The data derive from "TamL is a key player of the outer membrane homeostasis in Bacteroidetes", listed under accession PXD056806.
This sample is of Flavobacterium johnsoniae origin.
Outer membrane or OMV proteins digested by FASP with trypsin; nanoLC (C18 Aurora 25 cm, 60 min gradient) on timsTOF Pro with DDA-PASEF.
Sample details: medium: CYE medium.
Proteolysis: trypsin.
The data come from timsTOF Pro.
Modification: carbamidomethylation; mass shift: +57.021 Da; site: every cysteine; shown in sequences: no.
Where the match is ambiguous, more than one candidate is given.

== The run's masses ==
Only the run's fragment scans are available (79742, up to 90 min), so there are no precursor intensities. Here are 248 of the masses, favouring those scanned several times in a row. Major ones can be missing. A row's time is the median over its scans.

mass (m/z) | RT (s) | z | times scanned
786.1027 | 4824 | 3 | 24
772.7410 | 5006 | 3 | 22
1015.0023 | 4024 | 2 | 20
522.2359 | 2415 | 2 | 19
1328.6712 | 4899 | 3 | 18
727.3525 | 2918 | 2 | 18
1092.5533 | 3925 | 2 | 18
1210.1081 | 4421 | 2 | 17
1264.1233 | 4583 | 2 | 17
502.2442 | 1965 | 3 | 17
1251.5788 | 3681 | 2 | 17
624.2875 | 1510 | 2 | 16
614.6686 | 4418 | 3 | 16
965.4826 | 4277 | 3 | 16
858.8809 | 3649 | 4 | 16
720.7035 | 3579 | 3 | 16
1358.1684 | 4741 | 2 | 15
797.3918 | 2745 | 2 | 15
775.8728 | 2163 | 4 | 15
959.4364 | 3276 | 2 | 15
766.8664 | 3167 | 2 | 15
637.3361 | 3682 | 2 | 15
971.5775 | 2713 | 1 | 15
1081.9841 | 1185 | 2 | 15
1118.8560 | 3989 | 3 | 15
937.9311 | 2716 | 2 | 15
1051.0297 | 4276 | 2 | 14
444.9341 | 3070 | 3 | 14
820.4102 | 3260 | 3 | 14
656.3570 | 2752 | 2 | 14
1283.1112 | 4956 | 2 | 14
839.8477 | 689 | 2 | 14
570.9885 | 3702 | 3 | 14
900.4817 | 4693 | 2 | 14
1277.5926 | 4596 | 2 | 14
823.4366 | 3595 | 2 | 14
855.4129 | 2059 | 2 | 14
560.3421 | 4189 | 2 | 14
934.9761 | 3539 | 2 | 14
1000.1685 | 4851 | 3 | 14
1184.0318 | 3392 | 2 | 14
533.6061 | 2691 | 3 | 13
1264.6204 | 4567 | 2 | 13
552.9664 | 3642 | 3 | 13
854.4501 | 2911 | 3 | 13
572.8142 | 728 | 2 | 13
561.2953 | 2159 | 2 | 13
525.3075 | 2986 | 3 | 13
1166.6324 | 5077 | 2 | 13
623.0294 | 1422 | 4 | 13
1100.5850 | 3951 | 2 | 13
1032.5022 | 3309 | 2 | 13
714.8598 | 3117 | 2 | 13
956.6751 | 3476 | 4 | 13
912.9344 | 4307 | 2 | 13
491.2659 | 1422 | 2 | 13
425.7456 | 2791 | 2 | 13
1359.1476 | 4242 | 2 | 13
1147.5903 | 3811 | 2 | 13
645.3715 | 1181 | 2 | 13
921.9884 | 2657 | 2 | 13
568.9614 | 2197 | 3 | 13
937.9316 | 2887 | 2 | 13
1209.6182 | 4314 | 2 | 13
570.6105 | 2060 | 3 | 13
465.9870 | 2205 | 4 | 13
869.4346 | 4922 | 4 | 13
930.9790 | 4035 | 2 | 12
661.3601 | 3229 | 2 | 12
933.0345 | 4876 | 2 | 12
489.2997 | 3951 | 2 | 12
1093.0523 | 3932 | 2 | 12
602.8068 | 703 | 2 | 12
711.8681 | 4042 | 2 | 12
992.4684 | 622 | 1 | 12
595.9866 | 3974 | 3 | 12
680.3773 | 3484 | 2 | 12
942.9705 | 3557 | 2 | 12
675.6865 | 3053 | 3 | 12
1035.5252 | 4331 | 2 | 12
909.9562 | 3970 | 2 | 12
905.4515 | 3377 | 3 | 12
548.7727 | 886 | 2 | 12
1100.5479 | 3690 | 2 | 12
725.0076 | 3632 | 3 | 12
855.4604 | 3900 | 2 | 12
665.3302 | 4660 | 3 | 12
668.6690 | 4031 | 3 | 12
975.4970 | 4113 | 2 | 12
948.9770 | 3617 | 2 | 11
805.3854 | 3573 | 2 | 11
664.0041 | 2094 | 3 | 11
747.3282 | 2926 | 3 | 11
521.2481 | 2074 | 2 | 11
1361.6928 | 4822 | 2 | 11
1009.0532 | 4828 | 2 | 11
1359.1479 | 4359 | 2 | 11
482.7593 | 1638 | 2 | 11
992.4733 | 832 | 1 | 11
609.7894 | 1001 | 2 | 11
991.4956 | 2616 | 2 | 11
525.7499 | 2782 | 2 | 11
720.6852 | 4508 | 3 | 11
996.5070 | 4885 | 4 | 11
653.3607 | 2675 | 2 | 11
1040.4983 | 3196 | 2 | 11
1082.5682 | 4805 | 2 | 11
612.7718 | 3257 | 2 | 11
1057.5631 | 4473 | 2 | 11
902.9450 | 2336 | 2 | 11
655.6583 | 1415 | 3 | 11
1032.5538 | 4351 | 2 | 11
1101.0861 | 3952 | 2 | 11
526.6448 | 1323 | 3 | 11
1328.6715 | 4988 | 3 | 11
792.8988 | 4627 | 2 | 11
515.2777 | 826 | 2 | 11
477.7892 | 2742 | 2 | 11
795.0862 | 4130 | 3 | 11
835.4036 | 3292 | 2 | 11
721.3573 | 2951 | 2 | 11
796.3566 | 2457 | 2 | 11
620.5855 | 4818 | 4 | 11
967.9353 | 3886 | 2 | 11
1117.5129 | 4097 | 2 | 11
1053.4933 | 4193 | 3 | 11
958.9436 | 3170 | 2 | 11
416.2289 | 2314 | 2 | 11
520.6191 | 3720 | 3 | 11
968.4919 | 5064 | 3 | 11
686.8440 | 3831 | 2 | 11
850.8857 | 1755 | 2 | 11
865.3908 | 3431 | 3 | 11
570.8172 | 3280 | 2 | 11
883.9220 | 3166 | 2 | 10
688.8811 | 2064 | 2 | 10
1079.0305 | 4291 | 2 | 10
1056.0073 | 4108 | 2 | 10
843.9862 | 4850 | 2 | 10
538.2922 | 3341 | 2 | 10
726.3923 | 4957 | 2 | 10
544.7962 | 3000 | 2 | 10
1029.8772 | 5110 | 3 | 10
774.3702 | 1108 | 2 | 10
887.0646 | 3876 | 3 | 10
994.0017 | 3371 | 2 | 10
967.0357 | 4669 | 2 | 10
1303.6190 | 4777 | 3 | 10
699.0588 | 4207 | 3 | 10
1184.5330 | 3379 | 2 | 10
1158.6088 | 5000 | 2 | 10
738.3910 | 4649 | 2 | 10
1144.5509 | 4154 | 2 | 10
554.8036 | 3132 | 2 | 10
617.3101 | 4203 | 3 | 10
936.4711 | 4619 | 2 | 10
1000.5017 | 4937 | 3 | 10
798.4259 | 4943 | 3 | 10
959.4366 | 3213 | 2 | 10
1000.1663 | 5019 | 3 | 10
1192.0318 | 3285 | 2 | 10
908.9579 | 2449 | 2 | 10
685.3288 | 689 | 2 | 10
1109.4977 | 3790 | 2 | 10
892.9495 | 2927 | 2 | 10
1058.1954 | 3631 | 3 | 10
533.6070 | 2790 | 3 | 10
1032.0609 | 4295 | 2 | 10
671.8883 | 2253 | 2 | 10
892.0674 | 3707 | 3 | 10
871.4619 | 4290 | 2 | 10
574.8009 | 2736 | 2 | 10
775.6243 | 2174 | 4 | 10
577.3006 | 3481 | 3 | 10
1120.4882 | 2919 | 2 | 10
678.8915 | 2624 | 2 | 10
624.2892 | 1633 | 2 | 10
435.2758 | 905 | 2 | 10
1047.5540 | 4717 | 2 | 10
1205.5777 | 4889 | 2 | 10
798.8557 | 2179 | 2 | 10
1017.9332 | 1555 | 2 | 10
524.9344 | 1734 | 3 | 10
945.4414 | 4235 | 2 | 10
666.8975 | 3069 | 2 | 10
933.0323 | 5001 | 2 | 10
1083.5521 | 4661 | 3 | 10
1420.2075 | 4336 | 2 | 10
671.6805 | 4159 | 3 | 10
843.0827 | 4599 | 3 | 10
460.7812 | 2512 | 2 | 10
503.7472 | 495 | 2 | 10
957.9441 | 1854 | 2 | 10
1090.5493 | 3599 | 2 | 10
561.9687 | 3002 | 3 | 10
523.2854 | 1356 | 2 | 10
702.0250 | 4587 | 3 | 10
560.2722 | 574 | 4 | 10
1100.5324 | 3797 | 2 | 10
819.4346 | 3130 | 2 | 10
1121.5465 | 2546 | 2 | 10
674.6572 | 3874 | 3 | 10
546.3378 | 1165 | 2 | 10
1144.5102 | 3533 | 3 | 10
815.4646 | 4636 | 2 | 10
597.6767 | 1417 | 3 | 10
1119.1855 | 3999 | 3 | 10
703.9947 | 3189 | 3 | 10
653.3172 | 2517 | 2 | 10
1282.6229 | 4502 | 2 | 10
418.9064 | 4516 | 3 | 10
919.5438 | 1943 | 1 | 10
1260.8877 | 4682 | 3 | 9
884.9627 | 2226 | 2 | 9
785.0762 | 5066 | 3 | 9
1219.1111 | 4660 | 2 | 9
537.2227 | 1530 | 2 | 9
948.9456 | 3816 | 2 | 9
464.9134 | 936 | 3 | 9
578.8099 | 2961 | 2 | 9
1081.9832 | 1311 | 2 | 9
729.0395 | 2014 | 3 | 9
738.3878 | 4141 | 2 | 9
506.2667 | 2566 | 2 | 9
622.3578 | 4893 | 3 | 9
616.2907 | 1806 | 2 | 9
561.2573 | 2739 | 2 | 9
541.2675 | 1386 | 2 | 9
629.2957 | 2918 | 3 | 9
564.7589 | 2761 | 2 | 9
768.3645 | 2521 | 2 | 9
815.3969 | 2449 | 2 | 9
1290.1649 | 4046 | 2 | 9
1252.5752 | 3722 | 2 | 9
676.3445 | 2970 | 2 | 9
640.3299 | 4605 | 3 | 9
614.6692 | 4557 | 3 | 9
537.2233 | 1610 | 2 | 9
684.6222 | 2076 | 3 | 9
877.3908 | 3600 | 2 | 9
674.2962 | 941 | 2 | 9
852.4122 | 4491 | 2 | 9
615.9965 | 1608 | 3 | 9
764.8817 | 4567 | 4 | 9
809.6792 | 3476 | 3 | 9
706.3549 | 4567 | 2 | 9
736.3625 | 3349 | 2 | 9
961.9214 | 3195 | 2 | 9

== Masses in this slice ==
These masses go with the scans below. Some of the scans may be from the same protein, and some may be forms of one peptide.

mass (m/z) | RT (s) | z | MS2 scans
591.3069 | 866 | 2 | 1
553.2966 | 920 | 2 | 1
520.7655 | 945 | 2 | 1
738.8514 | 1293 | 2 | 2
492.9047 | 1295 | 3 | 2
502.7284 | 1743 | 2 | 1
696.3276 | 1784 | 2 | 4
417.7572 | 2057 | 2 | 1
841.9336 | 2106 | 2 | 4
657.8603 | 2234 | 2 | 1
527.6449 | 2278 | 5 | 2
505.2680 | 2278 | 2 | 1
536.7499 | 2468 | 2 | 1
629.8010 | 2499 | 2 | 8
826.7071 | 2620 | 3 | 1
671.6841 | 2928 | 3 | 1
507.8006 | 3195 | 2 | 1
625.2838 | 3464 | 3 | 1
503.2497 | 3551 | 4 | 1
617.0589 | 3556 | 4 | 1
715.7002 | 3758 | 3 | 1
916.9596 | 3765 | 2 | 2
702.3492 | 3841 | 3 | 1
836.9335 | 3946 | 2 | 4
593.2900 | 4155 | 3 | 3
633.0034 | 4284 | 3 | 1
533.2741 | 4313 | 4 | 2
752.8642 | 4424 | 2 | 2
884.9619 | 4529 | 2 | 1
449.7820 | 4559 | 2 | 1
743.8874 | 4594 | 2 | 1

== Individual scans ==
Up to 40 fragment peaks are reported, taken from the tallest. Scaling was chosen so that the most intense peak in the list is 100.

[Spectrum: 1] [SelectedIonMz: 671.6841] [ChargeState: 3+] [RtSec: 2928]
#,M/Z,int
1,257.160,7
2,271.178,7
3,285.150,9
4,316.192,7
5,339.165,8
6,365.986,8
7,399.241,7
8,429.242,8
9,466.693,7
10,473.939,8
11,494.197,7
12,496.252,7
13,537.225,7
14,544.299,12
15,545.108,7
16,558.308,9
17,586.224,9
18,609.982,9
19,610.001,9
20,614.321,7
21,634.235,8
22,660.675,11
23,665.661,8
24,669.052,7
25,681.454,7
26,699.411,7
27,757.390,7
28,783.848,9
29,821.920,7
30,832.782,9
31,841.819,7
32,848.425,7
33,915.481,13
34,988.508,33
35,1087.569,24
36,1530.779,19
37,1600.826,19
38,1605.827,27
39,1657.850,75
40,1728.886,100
Peaks accounted for: 988.508 y8, 1087.569 y9 +V, 1600.826 y14, 1657.850 y15 +G, 1728.886 y16 +A, 339.165 b4-NH3, 257.160 a3
Peptide: GQVAGAQSNLVNAEEELKR, probability 90%
Protein: Efflux transporter, RND family, MFP subunit (Fjoh_0906, A5FLI1)

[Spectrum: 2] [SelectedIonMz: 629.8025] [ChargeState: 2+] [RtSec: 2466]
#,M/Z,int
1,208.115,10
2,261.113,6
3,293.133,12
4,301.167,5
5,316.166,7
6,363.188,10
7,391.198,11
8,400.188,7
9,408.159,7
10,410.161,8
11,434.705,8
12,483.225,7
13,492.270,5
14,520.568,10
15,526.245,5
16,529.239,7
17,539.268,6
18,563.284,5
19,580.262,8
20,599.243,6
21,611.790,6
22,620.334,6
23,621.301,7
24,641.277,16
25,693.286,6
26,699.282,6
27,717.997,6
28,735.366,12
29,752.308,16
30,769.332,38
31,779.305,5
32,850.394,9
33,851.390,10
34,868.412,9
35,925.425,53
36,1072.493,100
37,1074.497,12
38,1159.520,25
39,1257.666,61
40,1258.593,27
Peaks accounted for: 363.188 y3 +SEK, 526.245 y4 +Y, 641.277 y5 +D, 769.332 y6 +Q, 868.412 y7 +V, 434.705 y7^2, 925.425 y8 +G, 1072.493 y9 +F, 1159.520 y10 +S, 580.262 y10^2, 391.198 b4, 752.308 y6-NH3, 850.394 y7-H2O, 851.390 y7-NH3, 316.166 b3-H2O, 1258.593 precursor
Peptide: VSFGVQDYSEK, probability 99%
Protein: Coproporphyrinogen-III oxidase (Fjoh_2542, A5FGU6)

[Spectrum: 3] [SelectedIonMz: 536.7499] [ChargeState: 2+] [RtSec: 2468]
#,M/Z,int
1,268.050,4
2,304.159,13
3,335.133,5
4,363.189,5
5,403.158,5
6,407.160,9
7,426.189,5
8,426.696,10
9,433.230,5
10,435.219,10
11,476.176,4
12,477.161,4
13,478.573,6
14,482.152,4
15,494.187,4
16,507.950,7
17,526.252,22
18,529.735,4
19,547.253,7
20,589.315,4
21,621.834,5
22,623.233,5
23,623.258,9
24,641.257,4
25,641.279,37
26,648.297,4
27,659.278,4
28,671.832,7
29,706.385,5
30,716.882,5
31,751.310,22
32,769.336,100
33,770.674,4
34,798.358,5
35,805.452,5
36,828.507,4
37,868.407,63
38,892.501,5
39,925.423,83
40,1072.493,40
Relative to scan 2, this peptide measures about 186.11 Da lighter. Shared peaks include scan 2's y3, y4, y5, y6, y7 and y8.
Peaks accounted for: 363.189 y3 +SEK, 526.252 y4 +Y, 641.279 y5 +D, 769.336 y6 +Q, 868.407 y7 +V, 925.423 y8 +G, 547.253 b5, 426.189 y7-NH3^2, 1072.493 precursor, 407.160 QDY internal, 494.187 QDYS internal
Peptide: FGVQDYSEK, probability 99%
Protein: Coproporphyrinogen-III oxidase (Fjoh_2542, A5FGU6)

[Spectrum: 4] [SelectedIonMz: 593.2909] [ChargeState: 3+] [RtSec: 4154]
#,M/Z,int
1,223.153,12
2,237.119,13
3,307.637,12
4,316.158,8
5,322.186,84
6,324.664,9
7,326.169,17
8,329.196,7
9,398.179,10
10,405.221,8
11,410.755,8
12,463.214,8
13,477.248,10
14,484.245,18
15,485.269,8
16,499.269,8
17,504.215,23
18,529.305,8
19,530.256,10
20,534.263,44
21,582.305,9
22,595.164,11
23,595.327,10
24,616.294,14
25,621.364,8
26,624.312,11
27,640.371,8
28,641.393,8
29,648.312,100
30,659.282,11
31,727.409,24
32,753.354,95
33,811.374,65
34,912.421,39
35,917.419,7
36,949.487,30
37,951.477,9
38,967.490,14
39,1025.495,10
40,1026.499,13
Peaks accounted for: 322.186 y2 +FR, 534.263 y4 +PD, 648.312 y5 +N, 324.664 y5^2, 811.374 y6 +Y, 912.421 y7 +T, 1025.495 y8 +I, 477.248 b4, 624.312 b5 +F, 753.354 b6 +E, 967.490 b8 +IT, 484.245 b8^2, 949.487 b8-H2O, 223.153 a2, 616.294 PEFEI internal
Peptide: HIPEFEITYNPDFR, probability 99%
Protein: Nucleoside-diphosphate-sugar epimerase (SAMN05444388_101748, A0A1M5H8S7)

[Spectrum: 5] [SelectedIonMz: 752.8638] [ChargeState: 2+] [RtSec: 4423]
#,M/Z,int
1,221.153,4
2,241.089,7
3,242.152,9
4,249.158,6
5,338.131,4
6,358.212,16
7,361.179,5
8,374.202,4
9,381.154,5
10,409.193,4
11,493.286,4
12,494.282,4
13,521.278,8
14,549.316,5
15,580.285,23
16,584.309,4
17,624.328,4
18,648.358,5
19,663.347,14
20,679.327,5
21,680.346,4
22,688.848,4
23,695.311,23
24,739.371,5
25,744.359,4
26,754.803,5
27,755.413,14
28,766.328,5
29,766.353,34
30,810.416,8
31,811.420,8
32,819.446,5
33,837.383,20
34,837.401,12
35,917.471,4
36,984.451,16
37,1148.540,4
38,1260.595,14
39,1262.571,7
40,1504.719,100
Peaks accounted for: 580.285 y5, 695.311 y6 +N(deam), 766.353 y7 +A, 837.383 y8 +A, 984.451 y9 +F, 1260.595 y11 +IY, 679.327 y12^2 +P, 358.212 b3 +FPI, 521.278 b4 +Y, 739.371 b6 +FA, 810.416 b7 +A, 744.359 precursor-NH3^2, 1504.719 precursor, 663.347 PIYFAA internal, 811.420 b7 13C
Peptide: FPIYFAAN(deam)GSNFR, probability 99%
Protein: RagB/SusD domain protein (Fjoh_4672, A5FAV5)

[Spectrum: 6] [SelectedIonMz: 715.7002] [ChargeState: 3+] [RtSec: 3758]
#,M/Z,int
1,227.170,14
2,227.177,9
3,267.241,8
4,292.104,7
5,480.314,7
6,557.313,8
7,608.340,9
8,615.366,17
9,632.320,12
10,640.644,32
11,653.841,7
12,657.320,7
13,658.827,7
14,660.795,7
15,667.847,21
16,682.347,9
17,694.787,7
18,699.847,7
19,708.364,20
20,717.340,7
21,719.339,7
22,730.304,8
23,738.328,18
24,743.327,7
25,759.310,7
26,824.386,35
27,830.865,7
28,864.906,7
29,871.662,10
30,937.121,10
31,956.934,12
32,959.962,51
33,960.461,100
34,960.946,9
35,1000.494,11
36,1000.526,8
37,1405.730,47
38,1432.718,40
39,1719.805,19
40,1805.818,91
Peaks accounted for: 615.366 y5, 657.320 y11^2, 824.386 y14^2 +NGY, 1805.818 y16 +SA, 959.962 y17^2 +L, 227.177 b2 +LL, 708.364 b13^2, 480.314 b5-H2O, 699.847 b13-NH3^2, 960.461 y17^2 13C
Peptide: LLLSANGYHEIGM(ox)DHFALK, probability 90%
Protein: Coproporphyrinogen-III oxidase (Fjoh_2542, A5FGU6)

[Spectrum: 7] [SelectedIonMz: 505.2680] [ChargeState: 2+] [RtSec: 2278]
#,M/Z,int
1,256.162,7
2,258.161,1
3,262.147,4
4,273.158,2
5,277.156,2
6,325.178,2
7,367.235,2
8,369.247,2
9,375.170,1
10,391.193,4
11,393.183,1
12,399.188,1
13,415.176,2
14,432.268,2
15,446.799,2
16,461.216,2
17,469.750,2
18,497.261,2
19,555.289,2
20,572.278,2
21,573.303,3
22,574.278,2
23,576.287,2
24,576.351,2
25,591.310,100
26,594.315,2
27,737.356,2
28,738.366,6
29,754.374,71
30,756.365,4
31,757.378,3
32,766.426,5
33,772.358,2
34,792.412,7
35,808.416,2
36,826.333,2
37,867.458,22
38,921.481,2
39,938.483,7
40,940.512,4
Peaks accounted for: 262.147 y2 +SR, 391.193 y3 +E, 591.310 y5 +SL, 754.374 y6 +Y, 867.458 y7 +L, 938.483 y8 +A, 469.750 y8^2, 256.162 b3 +AAL, 573.303 y5-H2O, 574.278 y5-NH3, 737.356 y6-NH3, 921.481 y8-NH3, 277.156 LY internal
Peptide: AALYSLESR, probability 99%
Protein: RagB/SusD domain protein (Fjoh_4672, A5FAV5)

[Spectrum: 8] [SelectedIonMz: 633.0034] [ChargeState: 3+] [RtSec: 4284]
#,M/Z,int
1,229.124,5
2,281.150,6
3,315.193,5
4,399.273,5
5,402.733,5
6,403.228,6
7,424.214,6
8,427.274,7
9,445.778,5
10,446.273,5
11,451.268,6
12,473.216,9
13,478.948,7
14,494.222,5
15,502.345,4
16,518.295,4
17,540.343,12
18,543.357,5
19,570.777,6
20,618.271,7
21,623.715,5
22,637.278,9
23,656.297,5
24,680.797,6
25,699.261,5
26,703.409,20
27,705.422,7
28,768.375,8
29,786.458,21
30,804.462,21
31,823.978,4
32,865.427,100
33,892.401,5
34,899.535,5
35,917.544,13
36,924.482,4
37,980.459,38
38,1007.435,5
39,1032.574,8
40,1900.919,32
Peaks accounted for: 768.375 y6, 865.427 y7 +P, 980.459 y8 +D, 427.274 b4, 540.343 b5 +L, 703.409 b6 +Y, 804.462 b7 +T, 402.733 b7^2, 917.544 b8 +I, 1032.574 b9 +D, 637.278 y5-H2O, 424.214 y7-H2O^2, 786.458 b7-H2O, 899.535 b8-H2O, 399.273 a4, 518.295 QLLY internal, 618.271 PLEYD internal
Peptide: KGQLLYTIDPLEYDTK, probability 90%
Protein: Efflux transporter, RND family, MFP subunit (Fjoh_0906, A5FLI1)

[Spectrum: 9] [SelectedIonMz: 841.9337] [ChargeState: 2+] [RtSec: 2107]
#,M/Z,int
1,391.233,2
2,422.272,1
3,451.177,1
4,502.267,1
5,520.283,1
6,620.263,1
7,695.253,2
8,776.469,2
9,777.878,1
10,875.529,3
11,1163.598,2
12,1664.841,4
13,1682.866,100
Peaks accounted for: 391.233 y3 +PFK, 520.283 y4 +E, 776.469 y6 +KK, 875.529 y7 +V, 451.177 b4, 695.253 b6 +DE, 1163.598 b10, 502.267 y4-H2O, 1682.866 precursor
Peptide: YASEDEIVKKEPFK, probability 90%
Protein: 4Fe-4S ferredoxin, iron-sulfur binding domain protein (Fjoh_2539, A5FGW2)

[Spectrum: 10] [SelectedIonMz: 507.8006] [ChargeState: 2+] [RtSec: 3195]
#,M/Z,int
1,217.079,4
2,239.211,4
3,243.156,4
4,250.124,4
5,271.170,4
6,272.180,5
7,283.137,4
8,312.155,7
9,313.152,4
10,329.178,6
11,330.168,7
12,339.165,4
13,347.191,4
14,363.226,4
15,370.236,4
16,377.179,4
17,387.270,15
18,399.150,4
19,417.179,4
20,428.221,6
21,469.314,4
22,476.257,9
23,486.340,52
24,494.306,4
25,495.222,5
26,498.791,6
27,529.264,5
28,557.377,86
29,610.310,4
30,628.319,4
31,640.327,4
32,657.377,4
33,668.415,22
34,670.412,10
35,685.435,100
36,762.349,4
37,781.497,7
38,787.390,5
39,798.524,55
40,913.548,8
Peaks accounted for: 387.270 y3 +VLR, 486.340 y4 +V, 557.377 y5 +A, 685.435 y6 +Q, 798.524 y7 +L, 913.548 y8 +D, 217.079 b2 +TD, 330.168 b3 +L, 529.264 b5 +QA, 628.319 b6 +V, 469.314 y4-NH3, 668.415 y6-NH3, 781.497 y7-NH3, 312.155 b3-H2O, 610.310 b6-H2O, 498.791 precursor-H2O^2
Peptide: TDLQAVVLR, probability 99%
Protein: 4Fe-4S ferredoxin, iron-sulfur binding domain protein (Fjoh_2539, A5FGW2)

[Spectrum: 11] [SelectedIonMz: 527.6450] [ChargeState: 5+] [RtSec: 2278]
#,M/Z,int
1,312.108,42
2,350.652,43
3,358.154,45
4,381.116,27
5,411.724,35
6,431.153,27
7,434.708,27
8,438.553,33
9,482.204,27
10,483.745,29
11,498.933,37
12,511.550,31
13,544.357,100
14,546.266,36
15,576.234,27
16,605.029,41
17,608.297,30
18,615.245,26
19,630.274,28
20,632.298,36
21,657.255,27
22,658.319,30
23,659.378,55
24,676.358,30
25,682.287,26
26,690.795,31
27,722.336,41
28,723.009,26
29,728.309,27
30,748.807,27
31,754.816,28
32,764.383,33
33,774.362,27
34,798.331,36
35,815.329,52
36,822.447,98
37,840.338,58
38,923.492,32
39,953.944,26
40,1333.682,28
Peaks accounted for: 544.357 y4, 659.378 y5 +D, 822.447 y6 +Y, 411.724 y6^2, 923.492 y7 +T, 953.944 y16^2, 728.309 b6, 815.329 b7 +S, 748.807 b13^2
Peptide: AENHEFSFEGHPNNTTYDQLKR, probability 90%
Protein: Coproporphyrinogen-III oxidase (Fjoh_2542, A5FGU6)

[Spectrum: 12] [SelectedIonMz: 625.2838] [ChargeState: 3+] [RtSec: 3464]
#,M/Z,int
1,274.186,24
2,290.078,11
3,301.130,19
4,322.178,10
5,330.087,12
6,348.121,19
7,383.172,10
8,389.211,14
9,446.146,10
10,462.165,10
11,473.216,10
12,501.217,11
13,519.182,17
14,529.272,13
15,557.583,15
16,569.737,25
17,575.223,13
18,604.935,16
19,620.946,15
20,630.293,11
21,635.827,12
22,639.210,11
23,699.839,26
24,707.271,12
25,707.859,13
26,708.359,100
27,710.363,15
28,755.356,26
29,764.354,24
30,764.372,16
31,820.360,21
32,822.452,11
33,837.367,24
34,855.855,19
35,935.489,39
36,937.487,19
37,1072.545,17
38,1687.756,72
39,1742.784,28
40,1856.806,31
Peaks accounted for: 274.186 y2 +VR, 389.211 y3 +D, 708.359 y6 +YGV, 935.489 y8 +NI, 1072.545 y9 +H, 699.839 y11^2 +YY, 764.372 y12^2 +E, 1687.756 y13 +C, 639.210 b4, 755.356 y12-H2O^2, 575.223 b8-NH3^2, 290.078 CE internal, 301.130 YH internal
Peptide: WCEYYHNIYGVDVR, probability 99%
Protein: Nucleoside-diphosphate-sugar epimerase (SAMN05444388_101748, A0A1M5H8S7)

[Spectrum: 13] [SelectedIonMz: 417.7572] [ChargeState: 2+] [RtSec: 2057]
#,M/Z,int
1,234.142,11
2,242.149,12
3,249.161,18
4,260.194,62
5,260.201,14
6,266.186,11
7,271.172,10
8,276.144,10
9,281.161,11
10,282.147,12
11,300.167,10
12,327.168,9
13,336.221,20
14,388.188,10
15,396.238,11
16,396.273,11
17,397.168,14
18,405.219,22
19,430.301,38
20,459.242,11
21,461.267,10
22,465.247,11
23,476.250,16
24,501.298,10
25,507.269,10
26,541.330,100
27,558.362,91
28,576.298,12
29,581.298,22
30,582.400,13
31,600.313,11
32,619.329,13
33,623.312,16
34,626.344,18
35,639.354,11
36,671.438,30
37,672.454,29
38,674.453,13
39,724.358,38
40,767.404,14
Peaks accounted for: 260.194 y2 +LK, 430.301 y4 +AV, 558.362 y5 +Q, 671.438 y6 +I, 336.221 y6^2, 405.219 b3 +YIQ, 476.250 b4 +A, 541.330 y5-NH3, 271.172 y5-NH3^2, 388.188 b3-NH3, 249.161 a2, 242.149 IQ internal
Peptide: YIQAVLK, probability 95%
Protein: Coproporphyrinogen-III oxidase (Fjoh_2542, A5FGU6)

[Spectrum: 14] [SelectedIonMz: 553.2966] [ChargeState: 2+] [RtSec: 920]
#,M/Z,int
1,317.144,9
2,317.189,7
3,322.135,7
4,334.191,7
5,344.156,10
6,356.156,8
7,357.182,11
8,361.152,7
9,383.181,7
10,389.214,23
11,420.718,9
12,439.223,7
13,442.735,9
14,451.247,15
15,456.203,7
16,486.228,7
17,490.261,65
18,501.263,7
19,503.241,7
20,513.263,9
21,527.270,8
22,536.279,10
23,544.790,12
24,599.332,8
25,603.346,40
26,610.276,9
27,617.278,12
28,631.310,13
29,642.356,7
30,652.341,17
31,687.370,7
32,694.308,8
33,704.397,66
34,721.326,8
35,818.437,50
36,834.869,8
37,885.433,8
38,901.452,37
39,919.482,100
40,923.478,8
Peaks accounted for: -
Peptide: unidentified

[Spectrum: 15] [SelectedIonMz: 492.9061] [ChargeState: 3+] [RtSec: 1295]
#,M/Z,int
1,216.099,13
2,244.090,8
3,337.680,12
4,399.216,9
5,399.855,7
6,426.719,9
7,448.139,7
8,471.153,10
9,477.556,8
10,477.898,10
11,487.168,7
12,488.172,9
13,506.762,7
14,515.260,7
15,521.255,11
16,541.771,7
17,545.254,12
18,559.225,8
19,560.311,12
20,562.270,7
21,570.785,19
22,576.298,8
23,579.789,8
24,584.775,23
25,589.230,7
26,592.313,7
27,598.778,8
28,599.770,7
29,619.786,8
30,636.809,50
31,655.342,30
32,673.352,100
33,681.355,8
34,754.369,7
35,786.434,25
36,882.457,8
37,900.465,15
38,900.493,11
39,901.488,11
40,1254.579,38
Peaks accounted for: 576.298 y5, 673.352 y6 +P, 786.434 y7 +L, 900.465 y8 +N, 579.789 y10^2 +EE, 636.809 y11^2 +N, 515.260 b9^2, 655.342 y6-H2O, 882.457 y8-H2O, 570.785 y10-H2O^2, 1254.579 y11-H2O, 559.225 b5-H2O
Peptide: GFNEENLPKDGEK, probability 99%
Protein: Coproporphyrinogen-III oxidase (Fjoh_2542, A5FGU6)

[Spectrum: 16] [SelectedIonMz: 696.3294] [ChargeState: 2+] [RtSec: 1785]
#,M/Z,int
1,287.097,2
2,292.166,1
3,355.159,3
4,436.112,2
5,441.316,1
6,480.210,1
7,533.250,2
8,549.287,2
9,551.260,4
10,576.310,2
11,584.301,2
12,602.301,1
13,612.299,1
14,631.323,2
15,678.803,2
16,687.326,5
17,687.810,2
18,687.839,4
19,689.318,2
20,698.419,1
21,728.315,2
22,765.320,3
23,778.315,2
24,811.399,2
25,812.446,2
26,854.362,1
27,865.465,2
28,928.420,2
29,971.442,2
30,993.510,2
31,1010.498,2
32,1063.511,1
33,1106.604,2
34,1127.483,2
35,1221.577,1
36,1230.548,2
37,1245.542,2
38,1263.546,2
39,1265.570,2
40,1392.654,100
Peaks accounted for: 551.260 y5, 971.442 y8 +CFL, 1263.546 y10 +YE, 292.166 b2 +KY, 728.315 b5 +ECF, 928.420 b7 +LS, 1245.542 b10 +SET, 533.250 y5-H2O, 1127.483 b9-NH3, 687.326 precursor-H2O^2, 687.810 precursor-NH3^2
Peptide: KYECFLSSETK, probability 90%
Protein: Nucleoside-diphosphate-sugar epimerase (SAMN05444388_101748, A0A1M5H8S7)

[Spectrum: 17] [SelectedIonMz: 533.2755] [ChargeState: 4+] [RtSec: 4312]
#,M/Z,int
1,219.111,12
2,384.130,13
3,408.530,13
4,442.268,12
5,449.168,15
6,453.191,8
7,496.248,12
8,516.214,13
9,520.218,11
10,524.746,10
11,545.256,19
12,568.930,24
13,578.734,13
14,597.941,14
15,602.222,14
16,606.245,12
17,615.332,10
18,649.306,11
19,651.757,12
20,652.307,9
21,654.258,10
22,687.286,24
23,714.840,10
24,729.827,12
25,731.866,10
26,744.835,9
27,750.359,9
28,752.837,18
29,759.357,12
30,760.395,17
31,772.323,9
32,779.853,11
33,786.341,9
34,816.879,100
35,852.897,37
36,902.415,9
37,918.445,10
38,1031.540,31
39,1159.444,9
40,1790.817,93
Peaks accounted for: 918.445 y8, 1031.540 y9 +I, 759.357 y13^2, 816.879 y14^2 +N(deam), 1790.817 y16 +SA, 750.359 y13-H2O^2
Peptide: LLLSAN(deam)GYHEIGMDHFALK, probability 50%
Protein: Coproporphyrinogen-III oxidase (Fjoh_2542, A5FGU6), if the peptide is right

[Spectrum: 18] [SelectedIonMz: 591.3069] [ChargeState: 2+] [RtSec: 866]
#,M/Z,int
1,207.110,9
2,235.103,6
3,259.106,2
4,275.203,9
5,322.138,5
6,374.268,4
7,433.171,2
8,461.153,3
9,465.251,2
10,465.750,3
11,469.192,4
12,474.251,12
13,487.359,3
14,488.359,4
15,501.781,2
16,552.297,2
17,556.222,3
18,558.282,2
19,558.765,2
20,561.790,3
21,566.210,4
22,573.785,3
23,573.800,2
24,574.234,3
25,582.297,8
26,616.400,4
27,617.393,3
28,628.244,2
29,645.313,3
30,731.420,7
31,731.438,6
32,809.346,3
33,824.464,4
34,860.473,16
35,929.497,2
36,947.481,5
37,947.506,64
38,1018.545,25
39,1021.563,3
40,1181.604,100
Peaks accounted for: 275.203 y2 +KK, 487.359 y4 +IV, 616.400 y5 +E, 731.438 y6 +D, 860.473 y7 +E, 947.506 y8 +S, 474.251 y8^2, 1018.545 y9 +A, 235.103 b2 +YA, 322.138 b3 +S, 566.210 b5 +ED, 929.497 y8-H2O, 465.251 y8-H2O^2, 465.750 y8-NH3^2, 433.171 b4-H2O, 207.110 a2, 582.297 precursor-H2O^2, 1181.604 precursor, 461.153 SEDE internal
Peptide: YASEDEIVKK, probability 99%
Protein: 4Fe-4S ferredoxin, iron-sulfur binding domain protein (Fjoh_2539, A5FGW2)

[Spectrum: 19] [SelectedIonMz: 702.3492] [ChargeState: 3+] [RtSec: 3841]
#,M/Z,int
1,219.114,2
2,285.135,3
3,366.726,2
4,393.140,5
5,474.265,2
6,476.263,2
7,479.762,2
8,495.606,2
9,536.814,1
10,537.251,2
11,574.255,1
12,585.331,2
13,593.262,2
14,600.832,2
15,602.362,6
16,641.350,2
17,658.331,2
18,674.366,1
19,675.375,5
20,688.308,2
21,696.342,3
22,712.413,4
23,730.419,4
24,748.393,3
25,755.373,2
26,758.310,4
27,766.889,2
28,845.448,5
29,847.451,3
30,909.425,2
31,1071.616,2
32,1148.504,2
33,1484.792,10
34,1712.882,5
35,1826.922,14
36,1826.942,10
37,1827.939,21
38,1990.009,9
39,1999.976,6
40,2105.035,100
Peaks accounted for: 474.265 y4, 602.362 y5 +K, 730.419 y6 +Q, 845.448 y7 +D, 479.762 y8^2 +I, 1071.616 y9 +L, 600.832 y10^2 +E, 674.366 y11^2 +F, 1484.792 y12 +H, 1712.882 y14 +DI, 1826.942 y15 +N, 1990.009 y16 +Y, 393.140 b3 +DYN, 758.310 b6 +DIH, 574.255 b9^2 +FEL, 688.308 b11^2 +ID, 909.425 b15^2, 585.331 y5-NH3, 712.413 y6-H2O, 696.342 precursor-H2O^3, 2105.035 precursor, 1827.939 y15 13C
Peptide: DYNDIHFELIDQKGEIR, probability 99%
Protein: 4Fe-4S ferredoxin, iron-sulfur binding domain protein (Fjoh_2539, A5FGW2)

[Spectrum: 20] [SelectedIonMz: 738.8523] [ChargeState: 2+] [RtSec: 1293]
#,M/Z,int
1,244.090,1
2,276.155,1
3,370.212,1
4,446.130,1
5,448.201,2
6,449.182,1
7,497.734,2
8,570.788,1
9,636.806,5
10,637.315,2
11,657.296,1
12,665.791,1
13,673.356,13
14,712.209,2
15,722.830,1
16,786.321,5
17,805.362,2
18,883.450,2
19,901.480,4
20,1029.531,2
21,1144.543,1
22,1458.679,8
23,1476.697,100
Peaks accounted for: 276.155 y2 +EK, 448.201 y4 +DG, 673.356 y6 +PK, 1029.531 y9 +ENL, 636.806 y11^2 +NE, 1144.543 b10, 665.791 b12^2 +GE, 883.450 y8-NH3, 570.788 y10-H2O^2, 657.296 b12-NH3^2, 1476.697 precursor
Peptide: GFNEENLPKDGEK, probability 99%
Protein: Coproporphyrinogen-III oxidase (Fjoh_2542, A5FGU6)

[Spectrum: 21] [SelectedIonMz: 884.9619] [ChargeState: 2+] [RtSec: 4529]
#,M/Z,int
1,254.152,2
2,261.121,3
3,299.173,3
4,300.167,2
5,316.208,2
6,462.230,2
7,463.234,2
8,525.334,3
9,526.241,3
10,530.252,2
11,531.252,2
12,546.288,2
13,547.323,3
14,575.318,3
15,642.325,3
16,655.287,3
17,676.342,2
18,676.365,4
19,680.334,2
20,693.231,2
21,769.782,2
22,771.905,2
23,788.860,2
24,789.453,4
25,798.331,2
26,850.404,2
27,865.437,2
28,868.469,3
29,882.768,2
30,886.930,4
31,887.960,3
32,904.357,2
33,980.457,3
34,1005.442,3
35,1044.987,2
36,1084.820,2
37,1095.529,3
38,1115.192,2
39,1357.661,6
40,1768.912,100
Against scan 8, the neutral mass is about 128.08 Da lighter. Shared peaks include that scan's y7 and y8. Shifted by that mass: that scan's b6 to 575.318 (b5 here), b8 to 789.453 (b7 here).
Peaks accounted for: 526.241 y4, 655.287 y5 +E, 865.437 y7 +PL, 980.457 y8 +D, 1357.661 y11 +YTI, 299.173 b3 +GQL, 575.318 b5 +LY, 676.365 b6 +T, 789.453 b7 +I, 547.323 a5
Peptide: GQLLYTIDPLEYDTK, probability 90%
Protein: Efflux transporter, RND family, MFP subunit (Fjoh_0906, A5FLI1)

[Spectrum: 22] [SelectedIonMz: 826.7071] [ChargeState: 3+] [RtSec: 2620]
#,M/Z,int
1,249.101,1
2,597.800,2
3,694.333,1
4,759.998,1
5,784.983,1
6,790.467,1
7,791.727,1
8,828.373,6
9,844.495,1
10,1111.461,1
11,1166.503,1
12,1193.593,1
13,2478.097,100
Peaks accounted for: 1193.593 y10, 694.333 y12^2 +GH, 1166.503 b20^2, 2478.097 precursor
Peptide: AENHEFSFEGHPNNTTYDQLK, probability 60%
Protein: Coproporphyrinogen-III oxidase (Fjoh_2542, A5FGU6), if the peptide is right

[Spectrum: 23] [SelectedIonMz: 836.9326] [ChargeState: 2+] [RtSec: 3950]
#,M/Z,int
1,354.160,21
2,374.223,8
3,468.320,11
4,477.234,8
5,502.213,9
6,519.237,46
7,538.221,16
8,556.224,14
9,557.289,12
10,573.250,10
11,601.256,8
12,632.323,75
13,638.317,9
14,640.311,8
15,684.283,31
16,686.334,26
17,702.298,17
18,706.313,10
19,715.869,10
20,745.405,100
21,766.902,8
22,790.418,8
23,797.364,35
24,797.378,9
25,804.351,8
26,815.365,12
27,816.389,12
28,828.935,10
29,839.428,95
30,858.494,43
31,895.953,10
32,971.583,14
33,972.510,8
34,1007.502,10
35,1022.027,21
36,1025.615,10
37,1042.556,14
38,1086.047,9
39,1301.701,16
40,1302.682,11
Peaks accounted for: 519.237 y4, 632.323 y5 +I, 745.405 y6 +L, 858.494 y7 +I, 971.583 y8 +L, 1301.701 y11 +SDQ, 715.869 y12^2 +E, 702.298 b6, 815.365 b7 +L, 502.213 y4-NH3, 354.160 b3-H2O, 556.224 b5-H2O, 684.283 b6-H2O, 797.364 b7-H2O, 468.320 QLIL internal
Peptide: EIESDQLILIEENK, probability 99%
Protein: Coproporphyrinogen-III oxidase (Fjoh_2542, A5FGU6)

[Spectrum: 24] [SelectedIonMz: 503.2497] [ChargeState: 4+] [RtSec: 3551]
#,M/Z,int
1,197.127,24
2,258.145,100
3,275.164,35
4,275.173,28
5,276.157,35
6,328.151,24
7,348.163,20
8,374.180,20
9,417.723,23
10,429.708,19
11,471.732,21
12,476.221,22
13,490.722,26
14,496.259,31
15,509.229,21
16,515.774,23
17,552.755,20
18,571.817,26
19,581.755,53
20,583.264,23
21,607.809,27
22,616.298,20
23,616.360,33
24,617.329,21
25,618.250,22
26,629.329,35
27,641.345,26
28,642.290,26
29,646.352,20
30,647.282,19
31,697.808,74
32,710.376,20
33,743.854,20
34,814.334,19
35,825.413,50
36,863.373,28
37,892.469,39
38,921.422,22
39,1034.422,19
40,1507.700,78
Peaks accounted for: 275.173 y2 +QK, 571.817 y9^2, 629.329 y10^2 +D, 476.221 b4, 697.808 b11^2, 1507.700 b12 +L, 258.145 y2-NH3
Peptide: TMKDYNDIHFELIDQK, probability 90%
Protein: 4Fe-4S ferredoxin, iron-sulfur binding domain protein (Fjoh_2539, A5FGW2)

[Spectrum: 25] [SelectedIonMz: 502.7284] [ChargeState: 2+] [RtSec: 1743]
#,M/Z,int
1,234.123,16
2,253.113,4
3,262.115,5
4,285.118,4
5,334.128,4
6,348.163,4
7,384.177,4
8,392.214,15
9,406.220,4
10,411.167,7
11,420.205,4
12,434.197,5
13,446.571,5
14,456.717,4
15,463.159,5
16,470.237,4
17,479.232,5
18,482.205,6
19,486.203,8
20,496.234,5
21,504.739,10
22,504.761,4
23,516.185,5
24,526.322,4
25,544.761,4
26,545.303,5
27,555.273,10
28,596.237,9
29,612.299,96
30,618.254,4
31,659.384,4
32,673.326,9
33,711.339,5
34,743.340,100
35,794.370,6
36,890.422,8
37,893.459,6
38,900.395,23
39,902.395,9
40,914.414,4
Peaks accounted for: 392.214 y4, 555.273 y5 +Y, 612.299 y6 +G, 743.340 y7 +M, 890.422 y8 +F, 262.115 b2 +NF, 234.123 a2
Peptide: NFMGYSASK, probability 99%
Protein: Coproporphyrinogen-III oxidase (Fjoh_2542, A5FGU6)

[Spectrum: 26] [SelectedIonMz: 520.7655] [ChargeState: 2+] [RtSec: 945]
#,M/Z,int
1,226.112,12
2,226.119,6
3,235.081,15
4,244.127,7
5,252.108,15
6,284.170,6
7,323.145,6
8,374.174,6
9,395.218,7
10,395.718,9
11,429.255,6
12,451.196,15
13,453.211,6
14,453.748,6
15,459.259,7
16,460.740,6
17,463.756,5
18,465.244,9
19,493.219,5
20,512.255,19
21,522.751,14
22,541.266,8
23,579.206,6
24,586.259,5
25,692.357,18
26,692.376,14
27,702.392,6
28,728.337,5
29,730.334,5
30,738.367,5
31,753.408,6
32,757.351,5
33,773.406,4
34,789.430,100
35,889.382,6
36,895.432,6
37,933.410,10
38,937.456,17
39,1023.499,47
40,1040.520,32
Peaks accounted for: 692.376 y5, 789.430 y6 +P, 395.218 y6^2, 252.108 b2 +NH, 738.367 b6, 235.081 b2-NH3, 512.255 precursor-NH3^2, 374.174 PEF internal
Peptide: NHPEFIQR, probability 90%
Protein: Cyclic nucleotide-binding protein (Fjoh_3733, A5FDG9)

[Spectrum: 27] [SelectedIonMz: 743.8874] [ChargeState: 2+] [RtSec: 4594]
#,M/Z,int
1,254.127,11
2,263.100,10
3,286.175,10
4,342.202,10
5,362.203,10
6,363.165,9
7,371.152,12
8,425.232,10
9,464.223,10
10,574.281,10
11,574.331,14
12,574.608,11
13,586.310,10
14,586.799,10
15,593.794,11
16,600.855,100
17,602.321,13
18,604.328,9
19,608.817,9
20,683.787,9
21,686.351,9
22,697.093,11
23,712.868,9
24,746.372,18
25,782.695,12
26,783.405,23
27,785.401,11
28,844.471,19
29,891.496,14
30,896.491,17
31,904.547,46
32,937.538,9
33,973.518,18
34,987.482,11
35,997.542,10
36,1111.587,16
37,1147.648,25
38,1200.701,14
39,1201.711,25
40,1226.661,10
Peaks accounted for: 783.405 y6, 896.491 y7 +I, 997.542 y8 +T, 1111.587 y9 +N, 263.100 b2 +FD, 604.328 y10-NH3^2, 686.351 b6-H2O
Peptide: FDINTICSLYLK, probability 90%
Protein: Transcriptional regulator, AraC family (Fjoh_2318, A5FHH7)

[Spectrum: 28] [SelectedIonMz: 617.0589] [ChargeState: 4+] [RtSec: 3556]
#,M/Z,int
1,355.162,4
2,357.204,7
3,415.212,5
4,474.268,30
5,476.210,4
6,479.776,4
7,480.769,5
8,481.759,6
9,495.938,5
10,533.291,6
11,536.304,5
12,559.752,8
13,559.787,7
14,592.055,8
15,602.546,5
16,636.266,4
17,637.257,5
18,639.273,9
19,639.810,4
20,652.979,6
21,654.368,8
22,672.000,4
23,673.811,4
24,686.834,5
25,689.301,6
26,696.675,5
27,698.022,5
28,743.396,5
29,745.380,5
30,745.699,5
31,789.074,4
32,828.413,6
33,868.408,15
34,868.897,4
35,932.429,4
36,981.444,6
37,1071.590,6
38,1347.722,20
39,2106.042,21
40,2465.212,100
Peaks accounted for: 474.268 y4, 479.776 y8^2, 536.304 y9^2 +L, 1347.722 y11 +FE, 533.291 y13^3 +IH, 476.210 b4, 639.273 b5 +Y, 981.444 b8 +NDI, 559.752 b9^2 +H, 868.408 b14^2, 932.429 b15^2 +Q, 357.204 y6-NH3^2, 828.413 y7-NH3, 689.301 b11-NH3^2, 2465.212 precursor
Peptide: TMKDYNDIHFELIDQKGEIR, probability 99%
Protein: 4Fe-4S ferredoxin, iron-sulfur binding domain protein (Fjoh_2539, A5FGW2)

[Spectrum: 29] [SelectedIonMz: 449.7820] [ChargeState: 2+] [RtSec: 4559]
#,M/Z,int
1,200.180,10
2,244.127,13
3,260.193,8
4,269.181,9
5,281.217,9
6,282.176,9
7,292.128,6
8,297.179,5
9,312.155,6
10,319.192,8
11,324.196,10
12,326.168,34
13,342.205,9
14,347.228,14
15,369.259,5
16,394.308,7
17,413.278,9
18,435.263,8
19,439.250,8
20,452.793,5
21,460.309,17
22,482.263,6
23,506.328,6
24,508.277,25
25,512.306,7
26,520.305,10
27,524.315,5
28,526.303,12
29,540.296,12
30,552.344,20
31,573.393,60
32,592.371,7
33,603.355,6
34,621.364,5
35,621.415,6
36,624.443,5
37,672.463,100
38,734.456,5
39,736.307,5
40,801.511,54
Peaks accounted for: 260.193 y2 +LK, 347.228 y3 +S, 460.309 y4 +L, 573.393 y5 +L, 672.463 y6 +V, 801.511 y7 +E, 326.168 b3 +PEV, 439.250 b4 +L, 552.344 b5 +L, 621.364 b6-H2O
Peptide: PEVLLSLK, probability 99%
Protein: Coproporphyrinogen-III oxidase (Fjoh_2542, A5FGU6)

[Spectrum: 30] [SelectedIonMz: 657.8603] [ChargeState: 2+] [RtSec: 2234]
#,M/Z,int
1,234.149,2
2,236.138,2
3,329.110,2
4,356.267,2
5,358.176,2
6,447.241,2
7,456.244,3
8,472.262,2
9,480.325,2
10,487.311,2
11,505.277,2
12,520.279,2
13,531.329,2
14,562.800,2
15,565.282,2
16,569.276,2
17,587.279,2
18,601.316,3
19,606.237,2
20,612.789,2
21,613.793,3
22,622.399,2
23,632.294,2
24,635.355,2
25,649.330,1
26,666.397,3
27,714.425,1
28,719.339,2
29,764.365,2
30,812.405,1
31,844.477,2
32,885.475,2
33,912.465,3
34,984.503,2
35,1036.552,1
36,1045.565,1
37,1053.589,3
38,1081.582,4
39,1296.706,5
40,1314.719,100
Peaks accounted for: 234.149 y2 +SK, 649.330 y6, 764.365 y7 +D, 601.316 y11^2, 480.325 b4, 666.397 b6 +AD, 456.244 b8^2 +MN, 1081.582 b10 +AV, 447.241 b8-H2O^2, 1053.589 a10, 1314.719 precursor
Peptide: IRPLADMNAVSK, probability 90%
Protein: Efflux transporter, RND family, MFP subunit (Fjoh_0906, A5FLI1)

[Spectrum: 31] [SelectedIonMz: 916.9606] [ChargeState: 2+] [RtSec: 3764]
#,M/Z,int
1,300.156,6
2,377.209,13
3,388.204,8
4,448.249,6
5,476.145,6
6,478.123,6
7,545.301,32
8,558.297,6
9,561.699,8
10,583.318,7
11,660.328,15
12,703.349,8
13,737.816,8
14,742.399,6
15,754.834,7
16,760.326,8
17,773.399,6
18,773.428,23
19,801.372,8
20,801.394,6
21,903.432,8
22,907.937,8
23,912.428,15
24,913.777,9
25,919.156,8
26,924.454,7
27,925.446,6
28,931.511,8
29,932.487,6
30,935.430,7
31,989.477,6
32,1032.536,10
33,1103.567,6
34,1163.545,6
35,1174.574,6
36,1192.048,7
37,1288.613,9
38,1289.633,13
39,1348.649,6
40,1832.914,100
Peaks accounted for: 377.209 y3 +TTR, 448.249 y4 +A, 545.301 y5 +P, 660.328 y6 +D, 773.428 y7 +L, 1032.536 y10 +TSA, 1103.567 y11 +A, 801.372 b7, 989.477 b9 +TS, 1288.613 b12 +ALD, 907.937 precursor-H2O^2, 300.156 ALD internal, 476.145 CDEA internal
Peptide: VLLCDEATSALDPATTR, probability 99%
Protein: ABC transporter, ATPase subunit (Fjoh_3986, A5FCR6)

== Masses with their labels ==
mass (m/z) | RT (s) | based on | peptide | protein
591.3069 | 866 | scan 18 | YASEDEIVKK | 4Fe-4S ferredoxin, iron-sulfur binding domain protein (A5FGW2)
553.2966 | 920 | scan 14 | unknown | -
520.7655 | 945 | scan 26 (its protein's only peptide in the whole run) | NHPEFIQR | Cyclic nucleotide-binding protein (A5FDG9) (rests on one peptide)
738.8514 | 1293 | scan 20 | GFNEENLPKDGEK | Coproporphyrinogen-III oxidase (A5FGU6)
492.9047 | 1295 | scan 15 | GFNEENLPKDGEK | Coproporphyrinogen-III oxidase (A5FGU6)
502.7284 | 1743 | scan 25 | NFMGYSASK | Coproporphyrinogen-III oxidase (A5FGU6)
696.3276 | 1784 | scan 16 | KYECFLSSETK | Nucleoside-diphosphate-sugar epimerase (A0A1M5H8S7)
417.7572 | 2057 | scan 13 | YIQAVLK | Coproporphyrinogen-III oxidase (A5FGU6)
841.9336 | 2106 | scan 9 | YASEDEIVKKEPFK | 4Fe-4S ferredoxin, iron-sulfur binding domain protein (A5FGW2)
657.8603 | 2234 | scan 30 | IRPLADMNAVSK | Efflux transporter, RND family, MFP subunit (A5FLI1)
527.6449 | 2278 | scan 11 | AENHEFSFEGHPNNTTYDQLKR | Coproporphyrinogen-III oxidase (A5FGU6)
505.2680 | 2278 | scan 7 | AALYSLESR | RagB/SusD domain protein (A5FAV5)
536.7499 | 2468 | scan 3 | FGVQDYSEK | Coproporphyrinogen-III oxidase (A5FGU6)
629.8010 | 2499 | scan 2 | VSFGVQDYSEK | Coproporphyrinogen-III oxidase (A5FGU6)
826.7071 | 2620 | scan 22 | AENHEFSFEGHPNNTTYDQLK (uncertain) | Coproporphyrinogen-III oxidase (A5FGU6), if the peptide is right
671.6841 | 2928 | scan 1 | GQVAGAQSNLVNAEEELKR | Efflux transporter, RND family, MFP subunit (A5FLI1)
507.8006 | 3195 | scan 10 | TDLQAVVLR | 4Fe-4S ferredoxin, iron-sulfur binding domain protein (A5FGW2)
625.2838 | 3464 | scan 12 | WCEYYHNIYGVDVR | Nucleoside-diphosphate-sugar epimerase (A0A1M5H8S7)
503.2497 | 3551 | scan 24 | TMKDYNDIHFELIDQK | 4Fe-4S ferredoxin, iron-sulfur binding domain protein (A5FGW2)
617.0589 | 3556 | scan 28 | TMKDYNDIHFELIDQKGEIR | 4Fe-4S ferredoxin, iron-sulfur binding domain protein (A5FGW2)
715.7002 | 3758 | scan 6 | LLLSANGYHEIGM(ox)DHFALK | Coproporphyrinogen-III oxidase (A5FGU6)
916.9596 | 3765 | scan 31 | VLLCDEATSALDPATTR | ABC transporter, ATPase subunit (A5FCR6)
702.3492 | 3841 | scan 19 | DYNDIHFELIDQKGEIR | 4Fe-4S ferredoxin, iron-sulfur binding domain protein (A5FGW2)
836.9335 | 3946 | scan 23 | EIESDQLILIEENK | Coproporphyrinogen-III oxidase (A5FGU6)
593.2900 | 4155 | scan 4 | HIPEFEITYNPDFR | Nucleoside-diphosphate-sugar epimerase (A0A1M5H8S7)
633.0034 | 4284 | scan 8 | KGQLLYTIDPLEYDTK | Efflux transporter, RND family, MFP subunit (A5FLI1)
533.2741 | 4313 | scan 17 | LLLSAN(deam)GYHEIGMDHFALK (only a guess) | Coproporphyrinogen-III oxidase (A5FGU6), if the peptide is right
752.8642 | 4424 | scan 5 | FPIYFAAN(deam)GSNFR | RagB/SusD domain protein (A5FAV5)
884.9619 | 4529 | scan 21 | GQLLYTIDPLEYDTK | Efflux transporter, RND family, MFP subunit (A5FLI1)
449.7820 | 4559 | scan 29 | PEVLLSLK | Coproporphyrinogen-III oxidase (A5FGU6)
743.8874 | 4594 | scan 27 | FDINTICSLYLK | Transcriptional regulator, AraC family (A5FHH7)

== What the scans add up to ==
- Scans 1, 8, 21 and 30: 4 peptides of Efflux transporter, RND family, MFP subunit (Fjoh_0906, A5FLI1). These scans cover residues 92-107 and 113-143 of its 391 residues.
- Scans 2, 3, 6, 11, 13, 15, 20, 23, 25 and 29: 9 peptides of Coproporphyrinogen-III oxidase (Fjoh_2542, A5FGU6). These scans cover residues 84-90, 137-158, 167-177, 255-267, 276-294, 310-318 and 397-418 of its 454 residues. Scans 17 and 22 may belong here too.
- Scans 4, 12 and 16: 3 peptides of Nucleoside-diphosphate-sugar epimerase (SAMN05444388_101748, A0A1M5H8S7). These scans cover residues 153-166, 200-210 and 259-272 of its 312 residues.
- Scans 5 and 7: 2 peptides of RagB/SusD domain protein (Fjoh_4672, A5FAV5). These scans cover residues 213-221 and 298-310 of its 440 residues.
- Scans 9, 10, 18, 19, 24 and 28: 6 peptides of 4Fe-4S ferredoxin, iron-sulfur binding domain protein (Fjoh_2539, A5FGW2). These scans cover residues 320-333, 360-368 and 393-412 of its 472 residues.